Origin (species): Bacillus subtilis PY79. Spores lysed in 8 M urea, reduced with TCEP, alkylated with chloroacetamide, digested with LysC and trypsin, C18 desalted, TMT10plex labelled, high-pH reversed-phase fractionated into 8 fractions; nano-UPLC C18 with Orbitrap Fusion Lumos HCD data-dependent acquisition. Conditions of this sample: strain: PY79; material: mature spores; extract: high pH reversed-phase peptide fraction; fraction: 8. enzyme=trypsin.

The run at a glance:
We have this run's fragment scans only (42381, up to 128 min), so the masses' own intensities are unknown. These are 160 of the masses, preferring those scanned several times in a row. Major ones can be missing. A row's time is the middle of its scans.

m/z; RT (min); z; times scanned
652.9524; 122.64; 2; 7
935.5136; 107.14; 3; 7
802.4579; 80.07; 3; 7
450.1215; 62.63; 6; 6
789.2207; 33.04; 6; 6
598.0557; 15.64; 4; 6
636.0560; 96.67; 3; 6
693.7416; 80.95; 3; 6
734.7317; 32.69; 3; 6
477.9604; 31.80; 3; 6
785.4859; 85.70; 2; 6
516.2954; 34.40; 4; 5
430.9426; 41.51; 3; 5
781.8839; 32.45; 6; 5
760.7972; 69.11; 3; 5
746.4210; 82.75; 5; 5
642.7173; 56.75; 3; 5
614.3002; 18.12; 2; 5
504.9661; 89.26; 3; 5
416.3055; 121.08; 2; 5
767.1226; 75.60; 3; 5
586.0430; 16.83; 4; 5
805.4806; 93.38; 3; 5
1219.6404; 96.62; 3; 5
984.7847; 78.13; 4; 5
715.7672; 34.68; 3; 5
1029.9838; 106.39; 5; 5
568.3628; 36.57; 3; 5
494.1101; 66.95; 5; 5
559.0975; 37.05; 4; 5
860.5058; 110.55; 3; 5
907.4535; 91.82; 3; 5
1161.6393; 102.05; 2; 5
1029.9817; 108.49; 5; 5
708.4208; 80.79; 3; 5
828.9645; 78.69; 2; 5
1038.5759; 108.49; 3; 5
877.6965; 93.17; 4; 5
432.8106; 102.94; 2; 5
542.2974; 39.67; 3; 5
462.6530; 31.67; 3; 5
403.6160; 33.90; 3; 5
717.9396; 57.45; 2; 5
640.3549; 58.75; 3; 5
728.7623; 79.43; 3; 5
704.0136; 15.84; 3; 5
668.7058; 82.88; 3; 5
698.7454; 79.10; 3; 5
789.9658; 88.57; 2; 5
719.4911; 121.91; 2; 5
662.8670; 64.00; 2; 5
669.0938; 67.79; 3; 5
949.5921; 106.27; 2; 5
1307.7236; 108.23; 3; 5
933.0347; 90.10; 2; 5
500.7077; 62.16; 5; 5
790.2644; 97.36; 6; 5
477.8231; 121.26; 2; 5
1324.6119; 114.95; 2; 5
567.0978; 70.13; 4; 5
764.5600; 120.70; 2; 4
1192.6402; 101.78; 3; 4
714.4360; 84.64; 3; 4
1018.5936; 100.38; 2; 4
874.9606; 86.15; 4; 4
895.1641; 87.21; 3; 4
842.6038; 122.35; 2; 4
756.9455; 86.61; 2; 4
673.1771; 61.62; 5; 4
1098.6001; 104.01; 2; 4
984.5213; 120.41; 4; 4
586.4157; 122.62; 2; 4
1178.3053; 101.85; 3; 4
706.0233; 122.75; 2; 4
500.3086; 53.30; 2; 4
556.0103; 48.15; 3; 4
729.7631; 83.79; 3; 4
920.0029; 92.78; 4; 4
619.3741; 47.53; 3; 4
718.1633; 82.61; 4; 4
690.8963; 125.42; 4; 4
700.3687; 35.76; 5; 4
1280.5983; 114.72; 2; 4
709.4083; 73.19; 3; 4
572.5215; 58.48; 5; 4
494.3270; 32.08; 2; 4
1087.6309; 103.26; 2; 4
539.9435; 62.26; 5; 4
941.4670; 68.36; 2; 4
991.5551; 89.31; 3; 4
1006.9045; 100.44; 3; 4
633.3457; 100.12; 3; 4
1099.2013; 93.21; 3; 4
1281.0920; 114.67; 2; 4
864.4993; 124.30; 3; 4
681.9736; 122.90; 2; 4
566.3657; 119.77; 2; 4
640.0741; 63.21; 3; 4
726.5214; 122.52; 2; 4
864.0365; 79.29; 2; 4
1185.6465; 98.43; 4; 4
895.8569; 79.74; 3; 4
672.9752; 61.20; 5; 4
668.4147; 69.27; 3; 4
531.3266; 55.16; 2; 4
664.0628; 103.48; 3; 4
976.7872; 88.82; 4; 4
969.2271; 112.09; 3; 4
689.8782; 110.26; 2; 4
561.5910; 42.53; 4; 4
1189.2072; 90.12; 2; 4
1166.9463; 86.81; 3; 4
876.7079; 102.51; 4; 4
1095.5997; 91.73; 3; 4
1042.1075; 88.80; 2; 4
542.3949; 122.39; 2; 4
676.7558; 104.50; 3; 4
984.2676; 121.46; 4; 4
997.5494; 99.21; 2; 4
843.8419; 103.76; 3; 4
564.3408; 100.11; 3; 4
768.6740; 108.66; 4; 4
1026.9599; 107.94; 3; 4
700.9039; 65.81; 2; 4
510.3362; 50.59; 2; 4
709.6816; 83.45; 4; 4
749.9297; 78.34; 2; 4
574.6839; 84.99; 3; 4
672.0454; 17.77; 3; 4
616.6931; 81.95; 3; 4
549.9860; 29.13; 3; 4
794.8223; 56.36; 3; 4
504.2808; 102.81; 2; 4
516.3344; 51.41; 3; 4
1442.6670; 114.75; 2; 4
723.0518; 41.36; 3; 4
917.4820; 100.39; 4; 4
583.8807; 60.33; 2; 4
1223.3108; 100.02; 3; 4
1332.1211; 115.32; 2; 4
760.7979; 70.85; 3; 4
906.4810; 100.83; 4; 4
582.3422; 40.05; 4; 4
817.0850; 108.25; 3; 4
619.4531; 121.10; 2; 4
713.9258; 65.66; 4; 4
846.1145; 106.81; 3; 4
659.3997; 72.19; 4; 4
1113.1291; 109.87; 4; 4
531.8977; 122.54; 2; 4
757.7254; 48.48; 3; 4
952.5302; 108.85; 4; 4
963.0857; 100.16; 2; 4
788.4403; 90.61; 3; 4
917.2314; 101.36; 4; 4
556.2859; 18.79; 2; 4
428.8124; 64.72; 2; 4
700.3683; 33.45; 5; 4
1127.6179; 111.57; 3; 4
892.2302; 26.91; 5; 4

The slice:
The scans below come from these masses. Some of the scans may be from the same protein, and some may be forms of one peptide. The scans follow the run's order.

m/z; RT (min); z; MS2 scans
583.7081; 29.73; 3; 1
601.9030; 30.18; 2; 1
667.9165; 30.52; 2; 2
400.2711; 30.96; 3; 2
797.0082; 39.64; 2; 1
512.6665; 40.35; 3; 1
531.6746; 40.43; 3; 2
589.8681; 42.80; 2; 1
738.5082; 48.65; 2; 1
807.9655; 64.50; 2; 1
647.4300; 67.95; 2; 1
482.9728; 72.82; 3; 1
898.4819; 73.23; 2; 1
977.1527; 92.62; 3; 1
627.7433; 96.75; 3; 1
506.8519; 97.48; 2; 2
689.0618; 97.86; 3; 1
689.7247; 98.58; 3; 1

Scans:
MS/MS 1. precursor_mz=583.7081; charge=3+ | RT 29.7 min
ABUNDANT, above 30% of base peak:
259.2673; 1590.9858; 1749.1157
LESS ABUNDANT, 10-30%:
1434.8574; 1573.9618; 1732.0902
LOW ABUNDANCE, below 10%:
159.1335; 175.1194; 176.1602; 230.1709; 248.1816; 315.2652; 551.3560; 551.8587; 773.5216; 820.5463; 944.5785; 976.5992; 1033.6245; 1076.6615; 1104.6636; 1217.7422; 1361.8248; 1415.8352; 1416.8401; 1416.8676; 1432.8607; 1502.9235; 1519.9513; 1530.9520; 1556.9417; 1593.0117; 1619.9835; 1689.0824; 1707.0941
Leading candidate: [TMT6plex]-GK[TMT6plex]GFQGAIK[TMT6plex]R [very likely]
From: Large ribosomal subunit protein uL3 (rplC, P42920)
Peak assignments:
175.1194	y1+
230.1709	tag ion
773.5216	y5+
976.5992	b5+
1033.6245	b6+
1076.6615	a7+
1104.6636	b7+
1217.7422	b8+
1749.1157	precursor+

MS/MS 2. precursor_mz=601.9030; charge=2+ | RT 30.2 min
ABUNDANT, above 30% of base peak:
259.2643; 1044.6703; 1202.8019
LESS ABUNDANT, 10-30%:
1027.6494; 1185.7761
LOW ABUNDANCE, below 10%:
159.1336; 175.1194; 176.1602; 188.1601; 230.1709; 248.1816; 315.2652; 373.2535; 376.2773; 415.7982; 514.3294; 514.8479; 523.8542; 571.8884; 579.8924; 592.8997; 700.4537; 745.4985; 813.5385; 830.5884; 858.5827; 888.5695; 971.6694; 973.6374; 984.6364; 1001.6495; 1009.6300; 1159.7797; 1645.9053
Leading candidate: [TMT6plex]-TK[TMT6plex]GILGR [very likely]
From: Large ribosomal subunit protein uL3 (rplC, P42920)
Peak assignments:
175.1194	y1+
230.1709	tag ion
514.8479	b6++
592.8997	precursor-H2O++
745.4985	b3+
830.5884	a4+
858.5827	b4+
971.6694	b5+
1202.8019	precursor+

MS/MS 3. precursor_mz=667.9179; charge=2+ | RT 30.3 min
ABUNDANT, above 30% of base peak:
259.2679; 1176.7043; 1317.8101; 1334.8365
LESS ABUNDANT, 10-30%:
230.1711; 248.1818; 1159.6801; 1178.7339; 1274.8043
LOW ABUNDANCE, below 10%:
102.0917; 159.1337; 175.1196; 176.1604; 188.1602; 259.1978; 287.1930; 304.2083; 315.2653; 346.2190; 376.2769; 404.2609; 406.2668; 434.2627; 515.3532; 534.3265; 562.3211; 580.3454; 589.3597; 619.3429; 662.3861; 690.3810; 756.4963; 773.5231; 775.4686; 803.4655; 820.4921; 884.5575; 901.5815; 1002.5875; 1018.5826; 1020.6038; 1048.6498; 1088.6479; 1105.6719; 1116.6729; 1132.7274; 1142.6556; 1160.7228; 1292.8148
Compared with scan 1, this peptide measures about 414.28 Da lighter. Recurring here: scan 1's y1+ and y5+. Shifted by that mass: scan 1's b5+ to 562.3211 (b3+ here), b6+ to 619.3429 (b4+ here), b7+ to 690.3810 (b5+ here), b8+ to 803.4655 (b6+ here).
Leading candidate: [TMT6plex]-GFQGAIK[TMT6plex]R [very likely]
From: Large ribosomal subunit protein uL3 (rplC, P42920)
Peak assignments:
175.1196	y1+
230.1711	tag ion
259.1978	a1+
287.1930	b1+
406.2668	a2+
434.2627	b2+
515.3532	y2-NH3+
534.3265	a3+
562.3211	b3+
619.3429	b4+
662.3861	a5+
690.3810	b5+
756.4963	y5-NH3+
773.5231	y5+
775.4686	a6+
803.4655	b6+
884.5575	y6-NH3+
901.5815	y6+
1048.6498	y7+
1132.7274	a7+
1160.7228	b7+
1334.8365	precursor+

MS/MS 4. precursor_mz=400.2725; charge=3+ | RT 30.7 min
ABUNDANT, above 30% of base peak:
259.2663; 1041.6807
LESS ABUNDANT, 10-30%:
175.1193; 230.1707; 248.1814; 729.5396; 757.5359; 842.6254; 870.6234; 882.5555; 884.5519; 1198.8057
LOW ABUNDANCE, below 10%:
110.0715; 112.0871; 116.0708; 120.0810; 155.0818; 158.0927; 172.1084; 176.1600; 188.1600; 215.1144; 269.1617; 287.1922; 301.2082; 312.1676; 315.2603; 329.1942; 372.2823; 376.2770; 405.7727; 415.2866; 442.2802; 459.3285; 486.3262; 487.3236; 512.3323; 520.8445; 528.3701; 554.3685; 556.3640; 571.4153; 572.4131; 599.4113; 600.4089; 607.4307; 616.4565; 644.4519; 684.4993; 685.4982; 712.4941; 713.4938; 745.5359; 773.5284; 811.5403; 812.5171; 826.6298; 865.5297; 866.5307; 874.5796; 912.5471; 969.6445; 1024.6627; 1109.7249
Leading candidate: [TMT6plex]-GK[TMT6plex]LLPGR [near certain]
From: Large ribosomal subunit protein uL3 (rplC, P42920)
Peak assignments:
112.0871	imm. R-NH3
158.0927	y1-NH3+
175.1193	y1+
215.1144	y2-NH3+
230.1707	tag ion
287.1922	b1+
312.1676	y3-NH3+
329.1942	y3+
442.2802	y4+
616.4565	a2+
644.4519	b2+
729.5396	a3+
757.5359	b3+
842.6254	a4+
870.6234	b4+
1198.8057	precursor+

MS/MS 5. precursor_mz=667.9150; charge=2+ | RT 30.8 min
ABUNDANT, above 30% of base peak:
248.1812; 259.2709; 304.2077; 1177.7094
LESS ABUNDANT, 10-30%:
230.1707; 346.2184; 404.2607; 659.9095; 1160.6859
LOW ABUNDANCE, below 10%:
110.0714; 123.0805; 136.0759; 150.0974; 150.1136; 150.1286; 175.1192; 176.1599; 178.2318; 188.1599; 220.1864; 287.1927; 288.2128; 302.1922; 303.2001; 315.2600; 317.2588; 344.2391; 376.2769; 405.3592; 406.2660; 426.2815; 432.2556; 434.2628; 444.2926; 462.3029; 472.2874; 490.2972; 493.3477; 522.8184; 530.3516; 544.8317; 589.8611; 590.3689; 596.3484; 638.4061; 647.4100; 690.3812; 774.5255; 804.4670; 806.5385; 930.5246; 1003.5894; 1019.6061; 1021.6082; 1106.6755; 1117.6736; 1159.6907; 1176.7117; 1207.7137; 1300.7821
Same precursor as scan 3. Recurring here: that scan's b1+, b2+, b5+ and y1+.
Leading candidate: [TMT6plex]-GFQGAIK[TMT6plex]R [very likely]
From: Large ribosomal subunit protein uL3 (rplC, P42920)
Peak assignments:
175.1192	y1+
230.1707	tag ion
287.1927	b1+
406.2660	a2+
434.2628	b2+
690.3812	b5+

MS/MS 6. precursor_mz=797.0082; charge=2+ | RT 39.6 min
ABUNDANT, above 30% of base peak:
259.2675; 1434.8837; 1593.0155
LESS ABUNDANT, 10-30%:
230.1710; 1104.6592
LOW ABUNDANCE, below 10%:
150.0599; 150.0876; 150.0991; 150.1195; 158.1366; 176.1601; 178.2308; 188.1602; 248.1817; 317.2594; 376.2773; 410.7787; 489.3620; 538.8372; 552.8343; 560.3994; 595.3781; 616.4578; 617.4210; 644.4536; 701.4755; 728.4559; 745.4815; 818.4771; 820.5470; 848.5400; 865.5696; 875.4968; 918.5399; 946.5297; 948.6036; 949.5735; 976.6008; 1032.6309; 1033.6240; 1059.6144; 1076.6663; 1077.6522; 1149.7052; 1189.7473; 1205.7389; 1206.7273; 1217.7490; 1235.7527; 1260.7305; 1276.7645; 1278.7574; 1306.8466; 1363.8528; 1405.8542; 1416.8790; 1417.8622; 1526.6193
Relative to scan 1, the neutral mass is about 156.10 Da lighter. Shared peaks include that scan's b5+, b6+, b7+ and b8+. Moved by the same mass: that scan's y5+ to 617.4210 (y4+ here).
Leading candidate: [TMT6plex]-GK[TMT6plex]GFQGAIK[TMT6plex] [near certain]
From: Large ribosomal subunit protein uL3 (rplC, P42920)
Peak assignments:
230.1710	tag ion
376.2773	y1+
489.3620	y2+
552.8343	b7++
560.3994	y3+
616.4578	a2+
617.4210	y4+
644.4536	b2+
701.4755	b3+
728.4559	y5-NH3+
745.4815	y5+
820.5470	a4+
848.5400	b4+
948.6036	a5+
949.5735	y7+
976.6008	b5+
1033.6240	b6+
1076.6663	a7+
1104.6592	b7+
1189.7473	a8+
1217.7490	b8+
1593.0155	precursor+

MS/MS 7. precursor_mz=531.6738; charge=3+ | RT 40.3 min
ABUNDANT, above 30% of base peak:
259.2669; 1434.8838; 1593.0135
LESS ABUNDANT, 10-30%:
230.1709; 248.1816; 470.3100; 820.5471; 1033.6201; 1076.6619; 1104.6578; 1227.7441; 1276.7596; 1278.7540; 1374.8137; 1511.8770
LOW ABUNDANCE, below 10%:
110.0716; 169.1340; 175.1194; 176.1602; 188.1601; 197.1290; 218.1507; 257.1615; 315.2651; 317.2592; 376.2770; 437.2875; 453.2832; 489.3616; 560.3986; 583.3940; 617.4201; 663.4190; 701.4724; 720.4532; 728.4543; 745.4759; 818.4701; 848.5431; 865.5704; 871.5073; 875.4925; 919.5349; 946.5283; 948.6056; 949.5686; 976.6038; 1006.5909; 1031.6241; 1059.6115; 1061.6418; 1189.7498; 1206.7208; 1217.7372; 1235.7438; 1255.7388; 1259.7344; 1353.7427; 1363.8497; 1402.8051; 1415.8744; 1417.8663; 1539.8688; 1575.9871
The same neutral mass as scan 6, at another charge. Recurring here: scan 6's b7+, b8+, y1+, y2+, y3+, y4+, y5+ and y7+.
Leading candidate: [TMT6plex]-GK[TMT6plex]GFQGAIK[TMT6plex] [very likely]
From: Large ribosomal subunit protein uL3 (rplC, P42920)
Peak assignments:
230.1709	tag ion
376.2770	y1+
489.3616	y2+
560.3986	y3+
617.4201	y4+
701.4724	b3+
728.4543	y5-NH3+
745.4759	y5+
820.5471	a4+
848.5431	b4+
948.6056	a5+
949.5686	y7+
976.6038	b5+
1033.6201	b6+
1076.6619	a7+
1104.6578	b7+
1189.7498	a8+
1217.7372	b8+
1593.0135	precursor+

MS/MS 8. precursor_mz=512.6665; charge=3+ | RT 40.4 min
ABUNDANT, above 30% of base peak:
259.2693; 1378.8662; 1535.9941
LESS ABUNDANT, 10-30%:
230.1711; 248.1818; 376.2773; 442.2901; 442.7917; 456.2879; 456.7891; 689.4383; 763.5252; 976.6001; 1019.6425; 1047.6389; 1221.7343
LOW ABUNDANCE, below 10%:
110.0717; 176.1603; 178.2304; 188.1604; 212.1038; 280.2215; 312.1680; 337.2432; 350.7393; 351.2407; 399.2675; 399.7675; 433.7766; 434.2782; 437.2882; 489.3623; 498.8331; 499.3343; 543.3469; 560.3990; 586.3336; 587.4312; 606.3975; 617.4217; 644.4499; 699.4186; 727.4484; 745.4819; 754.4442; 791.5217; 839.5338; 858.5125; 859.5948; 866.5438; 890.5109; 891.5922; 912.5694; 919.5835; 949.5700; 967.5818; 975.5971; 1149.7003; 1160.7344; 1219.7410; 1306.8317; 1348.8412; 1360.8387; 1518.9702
Relative to scan 7, this peptide measures about 57.02 Da lighter. Shared peaks include that scan's y1+, y2+, y3+, y4+, y5+ and y7+. Shifted by that mass: that scan's b3+ to 644.4499 (b2+ here), b4+ to 791.5217 (b3+ here), b5+ to 919.5835 (b4+ here), b6+ to 976.6001 (b5+ here), b7+ to 1047.6389 (b6+ here).
Leading candidate: [TMT6plex]-K[TMT6plex]GFQGAIK[TMT6plex] [near certain]
From: Large ribosomal subunit protein uL3 (rplC, P42920)
Peak assignments:
230.1711	tag ion
376.2773	y1+
489.3623	y2+
560.3990	y3+
587.4312	b1+
617.4217	y4+
644.4499	b2+
745.4819	y5+
763.5252	a3+
791.5217	b3+
891.5922	a4+
919.5835	b4+
949.5700	y7+
976.6001	b5+
1019.6425	a6+
1047.6389	b6+
1160.7344	b7+
1535.9941	precursor+

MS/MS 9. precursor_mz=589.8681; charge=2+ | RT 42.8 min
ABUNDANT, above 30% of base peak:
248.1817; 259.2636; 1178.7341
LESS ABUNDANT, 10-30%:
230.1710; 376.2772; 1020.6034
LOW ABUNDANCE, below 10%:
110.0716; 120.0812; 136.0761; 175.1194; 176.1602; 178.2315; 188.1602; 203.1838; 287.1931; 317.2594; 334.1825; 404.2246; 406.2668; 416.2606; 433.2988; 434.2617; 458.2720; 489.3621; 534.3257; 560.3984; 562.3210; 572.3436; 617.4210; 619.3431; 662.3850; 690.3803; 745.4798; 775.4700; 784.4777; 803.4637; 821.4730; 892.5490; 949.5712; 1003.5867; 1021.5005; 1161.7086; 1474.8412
Against scan 5, this peptide measures about 156.09 Da lighter. The peaks in common include scan 5's b1+, b2+ and b5+.
Leading candidate: [TMT6plex]-GFQGAIK[TMT6plex] [near certain]
From: Large ribosomal subunit protein uL3 (rplC, P42920)
Peak assignments:
120.0812	imm. F
230.1710	tag ion
287.1931	b1+
376.2772	y1+
406.2668	a2+
434.2617	b2+
489.3621	y2+
534.3257	a3+
560.3984	y3+
562.3210	b3+
617.4210	y4+
619.3431	b4+
662.3850	a5+
690.3803	b5+
745.4798	y5+
775.4700	a6+
803.4637	b6+
892.5490	y6+
1178.7341	precursor+

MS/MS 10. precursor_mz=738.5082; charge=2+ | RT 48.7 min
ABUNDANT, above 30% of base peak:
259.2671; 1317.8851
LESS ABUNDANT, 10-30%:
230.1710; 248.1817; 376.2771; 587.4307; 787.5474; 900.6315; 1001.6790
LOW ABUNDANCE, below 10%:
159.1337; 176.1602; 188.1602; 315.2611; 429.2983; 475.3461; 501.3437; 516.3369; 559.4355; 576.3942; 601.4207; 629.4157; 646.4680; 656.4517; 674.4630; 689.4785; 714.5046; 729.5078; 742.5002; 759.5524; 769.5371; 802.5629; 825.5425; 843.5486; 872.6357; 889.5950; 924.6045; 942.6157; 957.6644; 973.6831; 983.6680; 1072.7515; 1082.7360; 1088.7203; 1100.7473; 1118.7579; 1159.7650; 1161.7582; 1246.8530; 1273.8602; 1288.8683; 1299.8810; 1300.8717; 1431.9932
Leading candidate: [TMT6plex]-K[TMT6plex]SLITVK[TMT6plex] [near certain]
From: Large ribosomal subunit protein uL3 (rplC, P42920)
Peak assignments:
230.1710	tag ion
376.2771	y1+
475.3461	y2+
501.3437	b5++
559.4355	a1+
576.3942	y3+
587.4307	b1+
646.4680	a2+
656.4517	b2-H2O+
674.4630	b2+
689.4785	y4+
729.5078	precursor-H2O++
759.5524	a3+
769.5371	b3-H2O+
787.5474	b3+
802.5629	y5+
872.6357	a4+
889.5950	y6+
900.6315	b4+
973.6831	a5+
983.6680	b5-H2O+
1001.6790	b5+
1072.7515	a6+
1082.7360	b6-H2O+
1100.7473	b6+

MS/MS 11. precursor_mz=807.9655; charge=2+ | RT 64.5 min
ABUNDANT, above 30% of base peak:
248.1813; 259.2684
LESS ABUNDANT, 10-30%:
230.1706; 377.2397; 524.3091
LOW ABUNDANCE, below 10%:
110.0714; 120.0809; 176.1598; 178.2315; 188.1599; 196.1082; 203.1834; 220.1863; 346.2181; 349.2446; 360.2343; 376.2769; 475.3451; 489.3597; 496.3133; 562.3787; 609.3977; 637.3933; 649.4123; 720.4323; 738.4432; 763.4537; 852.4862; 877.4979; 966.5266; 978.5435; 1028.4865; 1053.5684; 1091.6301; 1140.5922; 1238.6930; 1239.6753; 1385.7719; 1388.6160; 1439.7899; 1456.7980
Leading candidate: [TMT6plex]-FFITNNSSVK[TMT6plex] [near certain]
From: Uncharacterized glycosyltransferase YfnE (yfnE, O06483)
Peak assignments:
120.0809	imm. F
230.1706	tag ion
349.2446	a1+
376.2769	y1+
377.2397	b1+
475.3451	y2+
496.3133	a2+
524.3091	b2+
562.3787	y3+
609.3977	a3+
637.3933	b3+
649.4123	y4+
720.4323	b4-H2O+
738.4432	b4+
763.4537	y5+
852.4862	b5+
877.4979	y6+
966.5266	b6+
978.5435	y7+
1053.5684	b7+
1091.6301	y8+
1140.5922	b8+
1238.6930	y9+

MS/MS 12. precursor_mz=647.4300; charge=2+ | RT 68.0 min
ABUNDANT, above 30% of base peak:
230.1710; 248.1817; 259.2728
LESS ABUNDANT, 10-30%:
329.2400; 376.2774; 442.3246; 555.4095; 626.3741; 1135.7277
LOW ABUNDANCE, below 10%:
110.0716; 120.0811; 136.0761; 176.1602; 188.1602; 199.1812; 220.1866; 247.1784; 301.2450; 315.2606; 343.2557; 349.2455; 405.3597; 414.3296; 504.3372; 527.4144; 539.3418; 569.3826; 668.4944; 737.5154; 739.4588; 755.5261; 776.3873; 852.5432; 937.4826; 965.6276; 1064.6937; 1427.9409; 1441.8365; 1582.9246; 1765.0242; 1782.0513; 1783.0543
Leading candidate: [TMT6plex]-VIIISYK[TMT6plex] [near certain]
From: Aspartate 1-decarboxylase (panD, P52999)
Peak assignments:
136.0761	imm. Y
230.1710	tag ion
301.2450	a1+
329.2400	b1+
376.2774	y1+
414.3296	a2+
442.3246	b2+
527.4144	a3+
539.3418	y2+
555.4095	b3+
626.3741	y3+
668.4944	b4+
737.5154	b5-H2O+
739.4588	y4+
755.5261	b5+
852.5432	y5+
965.6276	y6+

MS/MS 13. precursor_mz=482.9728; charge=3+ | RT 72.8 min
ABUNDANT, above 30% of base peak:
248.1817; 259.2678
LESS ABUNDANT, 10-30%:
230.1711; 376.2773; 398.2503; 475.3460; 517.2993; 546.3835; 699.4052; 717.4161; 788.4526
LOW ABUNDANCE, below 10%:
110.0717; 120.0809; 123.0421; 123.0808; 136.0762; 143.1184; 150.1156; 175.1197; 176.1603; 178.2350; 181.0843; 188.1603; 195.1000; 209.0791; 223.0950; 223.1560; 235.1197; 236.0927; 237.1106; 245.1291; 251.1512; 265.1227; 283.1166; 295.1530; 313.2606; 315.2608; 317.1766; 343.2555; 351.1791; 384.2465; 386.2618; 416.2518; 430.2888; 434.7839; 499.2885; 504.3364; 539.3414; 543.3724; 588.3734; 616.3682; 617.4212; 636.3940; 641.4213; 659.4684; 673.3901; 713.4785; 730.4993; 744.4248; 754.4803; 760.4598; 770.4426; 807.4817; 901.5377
Leading candidate: [TMT6plex]-WTVTAIAVK[TMT6plex] [near certain]
From: Endospore coat-associated protein YheD (yheD, O07545)
Peak assignments:
230.1711	tag ion
376.2773	y1+
416.2518	b1+
475.3460	y2+
499.2885	b2-H2O+
517.2993	b2+
546.3835	y3+
588.3734	a3+
616.3682	b3+
659.4684	y4+
699.4052	b4-H2O+
713.4785	y5-NH3+
717.4161	b4+
730.4993	y5+
760.4598	a5+
770.4426	b5-H2O+
788.4526	b5+
901.5377	b6+

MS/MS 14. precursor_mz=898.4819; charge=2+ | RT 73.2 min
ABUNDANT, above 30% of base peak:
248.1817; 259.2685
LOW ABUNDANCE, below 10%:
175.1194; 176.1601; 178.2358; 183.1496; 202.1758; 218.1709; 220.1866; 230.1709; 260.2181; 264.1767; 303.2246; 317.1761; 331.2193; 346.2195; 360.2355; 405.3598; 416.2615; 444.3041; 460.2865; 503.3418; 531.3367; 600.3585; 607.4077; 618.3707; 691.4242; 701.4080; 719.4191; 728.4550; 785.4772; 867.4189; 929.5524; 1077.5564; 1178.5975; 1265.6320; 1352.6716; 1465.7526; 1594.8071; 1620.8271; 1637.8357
Leading candidate: [TMT6plex]-TLSSTPIGAGFSWSR [near certain]
From: Uncharacterized ABC transporter ATP-binding protein YvrA (yvrA, O34631)
Peak assignments:
175.1194	y1+
230.1709	tag ion
303.2246	a1+
331.2193	b1+
444.3041	b2+
503.3418	a3+
531.3367	b3+
600.3585	b4-H2O+
618.3707	b4+
691.4242	a5+
701.4080	b5-H2O+
719.4191	b5+
867.4189	y8+
929.5524	b7+
1077.5564	y10+
1178.5975	y11+
1265.6320	y12+
1352.6716	y13+
1465.7526	y14+

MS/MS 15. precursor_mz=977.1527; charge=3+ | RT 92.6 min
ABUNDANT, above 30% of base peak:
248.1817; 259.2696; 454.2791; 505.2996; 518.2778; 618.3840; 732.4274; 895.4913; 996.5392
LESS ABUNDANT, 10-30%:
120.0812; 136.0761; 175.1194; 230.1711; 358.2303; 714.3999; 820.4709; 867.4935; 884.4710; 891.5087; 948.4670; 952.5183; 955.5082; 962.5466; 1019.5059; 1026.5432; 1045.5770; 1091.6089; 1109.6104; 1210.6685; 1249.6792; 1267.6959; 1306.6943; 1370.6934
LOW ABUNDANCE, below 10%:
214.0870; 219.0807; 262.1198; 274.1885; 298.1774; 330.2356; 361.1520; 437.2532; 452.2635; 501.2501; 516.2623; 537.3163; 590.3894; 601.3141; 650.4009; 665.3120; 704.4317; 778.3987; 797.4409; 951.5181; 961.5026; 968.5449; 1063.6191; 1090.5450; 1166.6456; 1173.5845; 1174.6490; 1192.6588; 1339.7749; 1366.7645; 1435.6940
Leading candidate: not identified

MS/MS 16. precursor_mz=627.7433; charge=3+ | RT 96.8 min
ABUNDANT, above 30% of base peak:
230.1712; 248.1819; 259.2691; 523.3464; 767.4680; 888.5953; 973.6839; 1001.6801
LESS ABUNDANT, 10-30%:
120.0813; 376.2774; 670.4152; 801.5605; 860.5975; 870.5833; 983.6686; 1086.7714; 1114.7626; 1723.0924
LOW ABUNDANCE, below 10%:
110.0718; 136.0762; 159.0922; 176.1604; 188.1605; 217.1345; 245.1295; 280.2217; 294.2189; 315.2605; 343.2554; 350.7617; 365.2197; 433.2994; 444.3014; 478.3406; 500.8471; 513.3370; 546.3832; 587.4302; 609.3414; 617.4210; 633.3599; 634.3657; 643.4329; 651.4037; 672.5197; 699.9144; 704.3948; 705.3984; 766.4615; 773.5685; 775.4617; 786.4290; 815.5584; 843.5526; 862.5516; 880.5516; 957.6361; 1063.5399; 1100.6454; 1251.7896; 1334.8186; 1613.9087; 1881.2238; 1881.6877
Leading candidate: [TMT6plex]-K[TMT6plex]LTSLIPFFK[TMT6plex] [near certain]
From: Sensor histidine kinase YvrG (yvrG, O34989)
Peak assignments:
120.0813	imm. F
217.1345	int(PF-CO)
230.1712	tag ion
245.1295	int(PF)
294.2189	b1++
350.7617	b2++
376.2774	y1+
523.3464	y2+
587.4302	b1+
670.4152	y3+
672.5197	a2+
767.4680	y4+
773.5685	a3+
801.5605	b3+
860.5975	a4+
870.5833	b4-H2O+
880.5516	y5+
888.5953	b4+
973.6839	a5+
983.6686	b5-H2O+
1001.6801	b5+
1086.7714	a6+
1114.7626	b6+
1881.2238	precursor+

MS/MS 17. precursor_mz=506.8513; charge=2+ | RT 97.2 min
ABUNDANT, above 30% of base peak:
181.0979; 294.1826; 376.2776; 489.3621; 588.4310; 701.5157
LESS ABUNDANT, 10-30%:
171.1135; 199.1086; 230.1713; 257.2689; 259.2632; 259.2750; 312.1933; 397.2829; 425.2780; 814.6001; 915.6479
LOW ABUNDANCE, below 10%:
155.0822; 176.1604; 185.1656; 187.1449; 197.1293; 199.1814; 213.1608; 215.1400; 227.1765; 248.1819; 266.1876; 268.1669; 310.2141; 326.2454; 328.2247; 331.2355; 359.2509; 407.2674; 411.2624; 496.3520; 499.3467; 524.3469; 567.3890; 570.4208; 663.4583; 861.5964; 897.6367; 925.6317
Leading candidate: [Acetyl]-VVVALLK[TMT6plex] [toss-up] / [Acetyl]-VVAVLLK[TMT6plex] [toss-up]
From: GNAT family N-acetyltransferase (QL281_03885, A0AAQ3EPJ1), if the peptide is right
Peak assignments, assuming the first:
213.1608	a2+
230.1713	tag ion
359.2509	y1-NH3+
376.2776	y1+
397.2829	int(VALL)
411.2624	b4+
489.3621	y2+
496.3520	a5+
524.3469	b5+

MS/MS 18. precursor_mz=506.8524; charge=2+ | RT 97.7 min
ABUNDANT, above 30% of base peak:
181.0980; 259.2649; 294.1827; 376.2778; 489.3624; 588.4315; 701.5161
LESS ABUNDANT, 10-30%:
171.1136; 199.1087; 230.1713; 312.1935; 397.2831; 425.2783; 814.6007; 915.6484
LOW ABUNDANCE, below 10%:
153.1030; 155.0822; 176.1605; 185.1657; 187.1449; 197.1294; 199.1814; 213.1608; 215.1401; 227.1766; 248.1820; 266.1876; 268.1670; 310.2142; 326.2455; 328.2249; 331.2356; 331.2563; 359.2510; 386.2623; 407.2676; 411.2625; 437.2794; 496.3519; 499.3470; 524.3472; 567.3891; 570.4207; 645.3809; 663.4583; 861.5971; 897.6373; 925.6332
Leading candidate: [Acetyl]-VVAVLLK[TMT6plex] [toss-up] / [Acetyl]-VVVALLK[TMT6plex] [long shot]
Peak assignments, assuming the first:
171.1136	int(VA)
199.1814	int(LL-CO)
213.1608	a2+
227.1766	int(LL)
230.1713	tag ion
294.1827	b3-H2O+
312.1935	b3+
326.2455	int(VLL)
359.2510	y1-NH3+
376.2778	y1+
397.2831	int(AVLL)
411.2625	b4+
489.3624	y2+
496.3519	a5+
524.3472	b5+
701.5161	y4+

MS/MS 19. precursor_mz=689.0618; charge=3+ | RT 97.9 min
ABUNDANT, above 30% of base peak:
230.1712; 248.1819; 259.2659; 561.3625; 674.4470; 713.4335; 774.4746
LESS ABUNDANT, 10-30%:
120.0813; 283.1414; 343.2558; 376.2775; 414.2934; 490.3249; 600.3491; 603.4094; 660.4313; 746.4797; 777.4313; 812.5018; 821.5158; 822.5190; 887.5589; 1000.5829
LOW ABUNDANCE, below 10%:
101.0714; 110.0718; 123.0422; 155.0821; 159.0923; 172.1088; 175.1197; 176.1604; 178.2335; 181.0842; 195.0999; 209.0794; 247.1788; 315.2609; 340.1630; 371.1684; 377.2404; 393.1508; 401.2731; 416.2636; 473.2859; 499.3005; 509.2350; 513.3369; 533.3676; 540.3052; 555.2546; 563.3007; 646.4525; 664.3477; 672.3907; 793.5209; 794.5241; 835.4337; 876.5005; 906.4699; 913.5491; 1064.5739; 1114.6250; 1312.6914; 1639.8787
Leading candidate: [TMT6plex]-FLLGNINSTVLTM[Oxidation]AGLR [near certain]
From: Uncharacterized protein YqhV (yqhV, P49779)
Peak assignments:
120.0813	imm. F
175.1197	y1+
230.1712	tag ion
377.2404	b1+
416.2636	y4+
490.3249	b2+
499.3005	y5-CH4SO+
563.3007	y5+
600.3491	y6-CH4SO+
603.4094	b3+
660.4313	b4+
664.3477	y6+
713.4335	y7-CH4SO+
746.4797	a5+
774.4746	b5+
777.4313	y7+
812.5018	y8-CH4SO+
876.5005	y8+
887.5589	b6+
913.5491	y9-CH4SO+
1000.5829	y10-CH4SO+
1064.5739	y10+
1114.6250	y11-CH4SO+

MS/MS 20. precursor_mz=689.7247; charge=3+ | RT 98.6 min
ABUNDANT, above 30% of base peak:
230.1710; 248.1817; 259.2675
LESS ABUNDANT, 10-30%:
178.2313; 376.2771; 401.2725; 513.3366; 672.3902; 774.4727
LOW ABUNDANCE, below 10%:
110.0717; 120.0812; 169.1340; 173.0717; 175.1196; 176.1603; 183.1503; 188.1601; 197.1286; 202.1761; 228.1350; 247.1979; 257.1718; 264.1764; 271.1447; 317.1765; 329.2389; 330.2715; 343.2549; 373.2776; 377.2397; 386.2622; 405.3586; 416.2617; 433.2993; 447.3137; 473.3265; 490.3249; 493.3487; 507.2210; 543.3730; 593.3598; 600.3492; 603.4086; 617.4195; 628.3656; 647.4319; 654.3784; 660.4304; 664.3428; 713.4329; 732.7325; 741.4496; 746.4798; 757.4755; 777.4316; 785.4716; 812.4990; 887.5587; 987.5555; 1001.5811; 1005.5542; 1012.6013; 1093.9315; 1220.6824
Leading candidate: [TMT6plex]-FLLGNIN[Deamidated]STVLTM[Oxidation]AGLR at M+1 [likely] / [TMT6plex]-FLLGNINSTVLTM[Oxidation]AGLR at M+2 [long shot]
From: Uncharacterized protein YqhV (yqhV, P49779)
Peak assignments, assuming the first:
120.0812	imm. F
175.1196	y1+
230.1710	tag ion
377.2397	b1+
416.2617	y4+
490.3249	b2+
600.3492	y6-CH4SO+
603.4086	b3+
660.4304	b4+
664.3428	y6+
713.4329	y7-CH4SO+
746.4798	a5+
774.4727	b5+
777.4316	y7+
812.4990	y8-CH4SO+
887.5587	b6+

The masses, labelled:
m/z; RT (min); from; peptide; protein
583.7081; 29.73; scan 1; [TMT6plex]-GK[TMT6plex]GFQGAIK[TMT6plex]R; rplC
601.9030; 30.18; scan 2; [TMT6plex]-TK[TMT6plex]GILGR; rplC
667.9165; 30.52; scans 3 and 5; [TMT6plex]-GFQGAIK[TMT6plex]R; rplC
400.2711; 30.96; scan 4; [TMT6plex]-GK[TMT6plex]LLPGR; rplC
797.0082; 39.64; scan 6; [TMT6plex]-GK[TMT6plex]GFQGAIK[TMT6plex]; rplC
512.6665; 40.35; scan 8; [TMT6plex]-K[TMT6plex]GFQGAIK[TMT6plex]; rplC
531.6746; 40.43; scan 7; [TMT6plex]-GK[TMT6plex]GFQGAIK[TMT6plex]; rplC
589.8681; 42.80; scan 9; [TMT6plex]-GFQGAIK[TMT6plex]; rplC
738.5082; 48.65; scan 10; [TMT6plex]-K[TMT6plex]SLITVK[TMT6plex]; rplC
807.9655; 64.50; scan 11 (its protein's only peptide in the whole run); [TMT6plex]-FFITNNSSVK[TMT6plex]; yfnE (rests on one peptide)
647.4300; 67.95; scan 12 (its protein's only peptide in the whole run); [TMT6plex]-VIIISYK[TMT6plex]; panD (rests on one peptide)
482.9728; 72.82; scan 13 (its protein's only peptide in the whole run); [TMT6plex]-WTVTAIAVK[TMT6plex]; yheD (rests on one peptide)
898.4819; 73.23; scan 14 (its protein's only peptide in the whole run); [TMT6plex]-TLSSTPIGAGFSWSR; yvrA (rests on one peptide)
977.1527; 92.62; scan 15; unknown; -
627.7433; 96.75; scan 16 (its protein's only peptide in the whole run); [TMT6plex]-K[TMT6plex]LTSLIPFFK[TMT6plex]; yvrG (rests on one peptide)
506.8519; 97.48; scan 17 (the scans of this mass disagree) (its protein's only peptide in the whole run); [Acetyl]-VVVALLK[TMT6plex] (uncertain); GNAT family N-acetyltransferase (A0AAQ3EPJ1), if the peptide is right (rests on one peptide)
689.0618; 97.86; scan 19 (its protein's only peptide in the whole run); [TMT6plex]-FLLGNINSTVLTM[Oxidation]AGLR; yqhV (rests on one peptide)
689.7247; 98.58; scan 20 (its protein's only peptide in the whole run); [TMT6plex]-FLLGNIN[Deamidated]STVLTM[Oxidation]AGLR at M+1 (uncertain); yqhV (rests on one peptide)

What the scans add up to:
- Scans 1, 2, 3, 4, 5, 6, 7, 8, 9 and 10: 8 peptides of Large ribosomal subunit protein uL3 (rplC, P42920). These scans cover residues 2-8, 116-125, 157-163 and 197-203 of its 209 residues.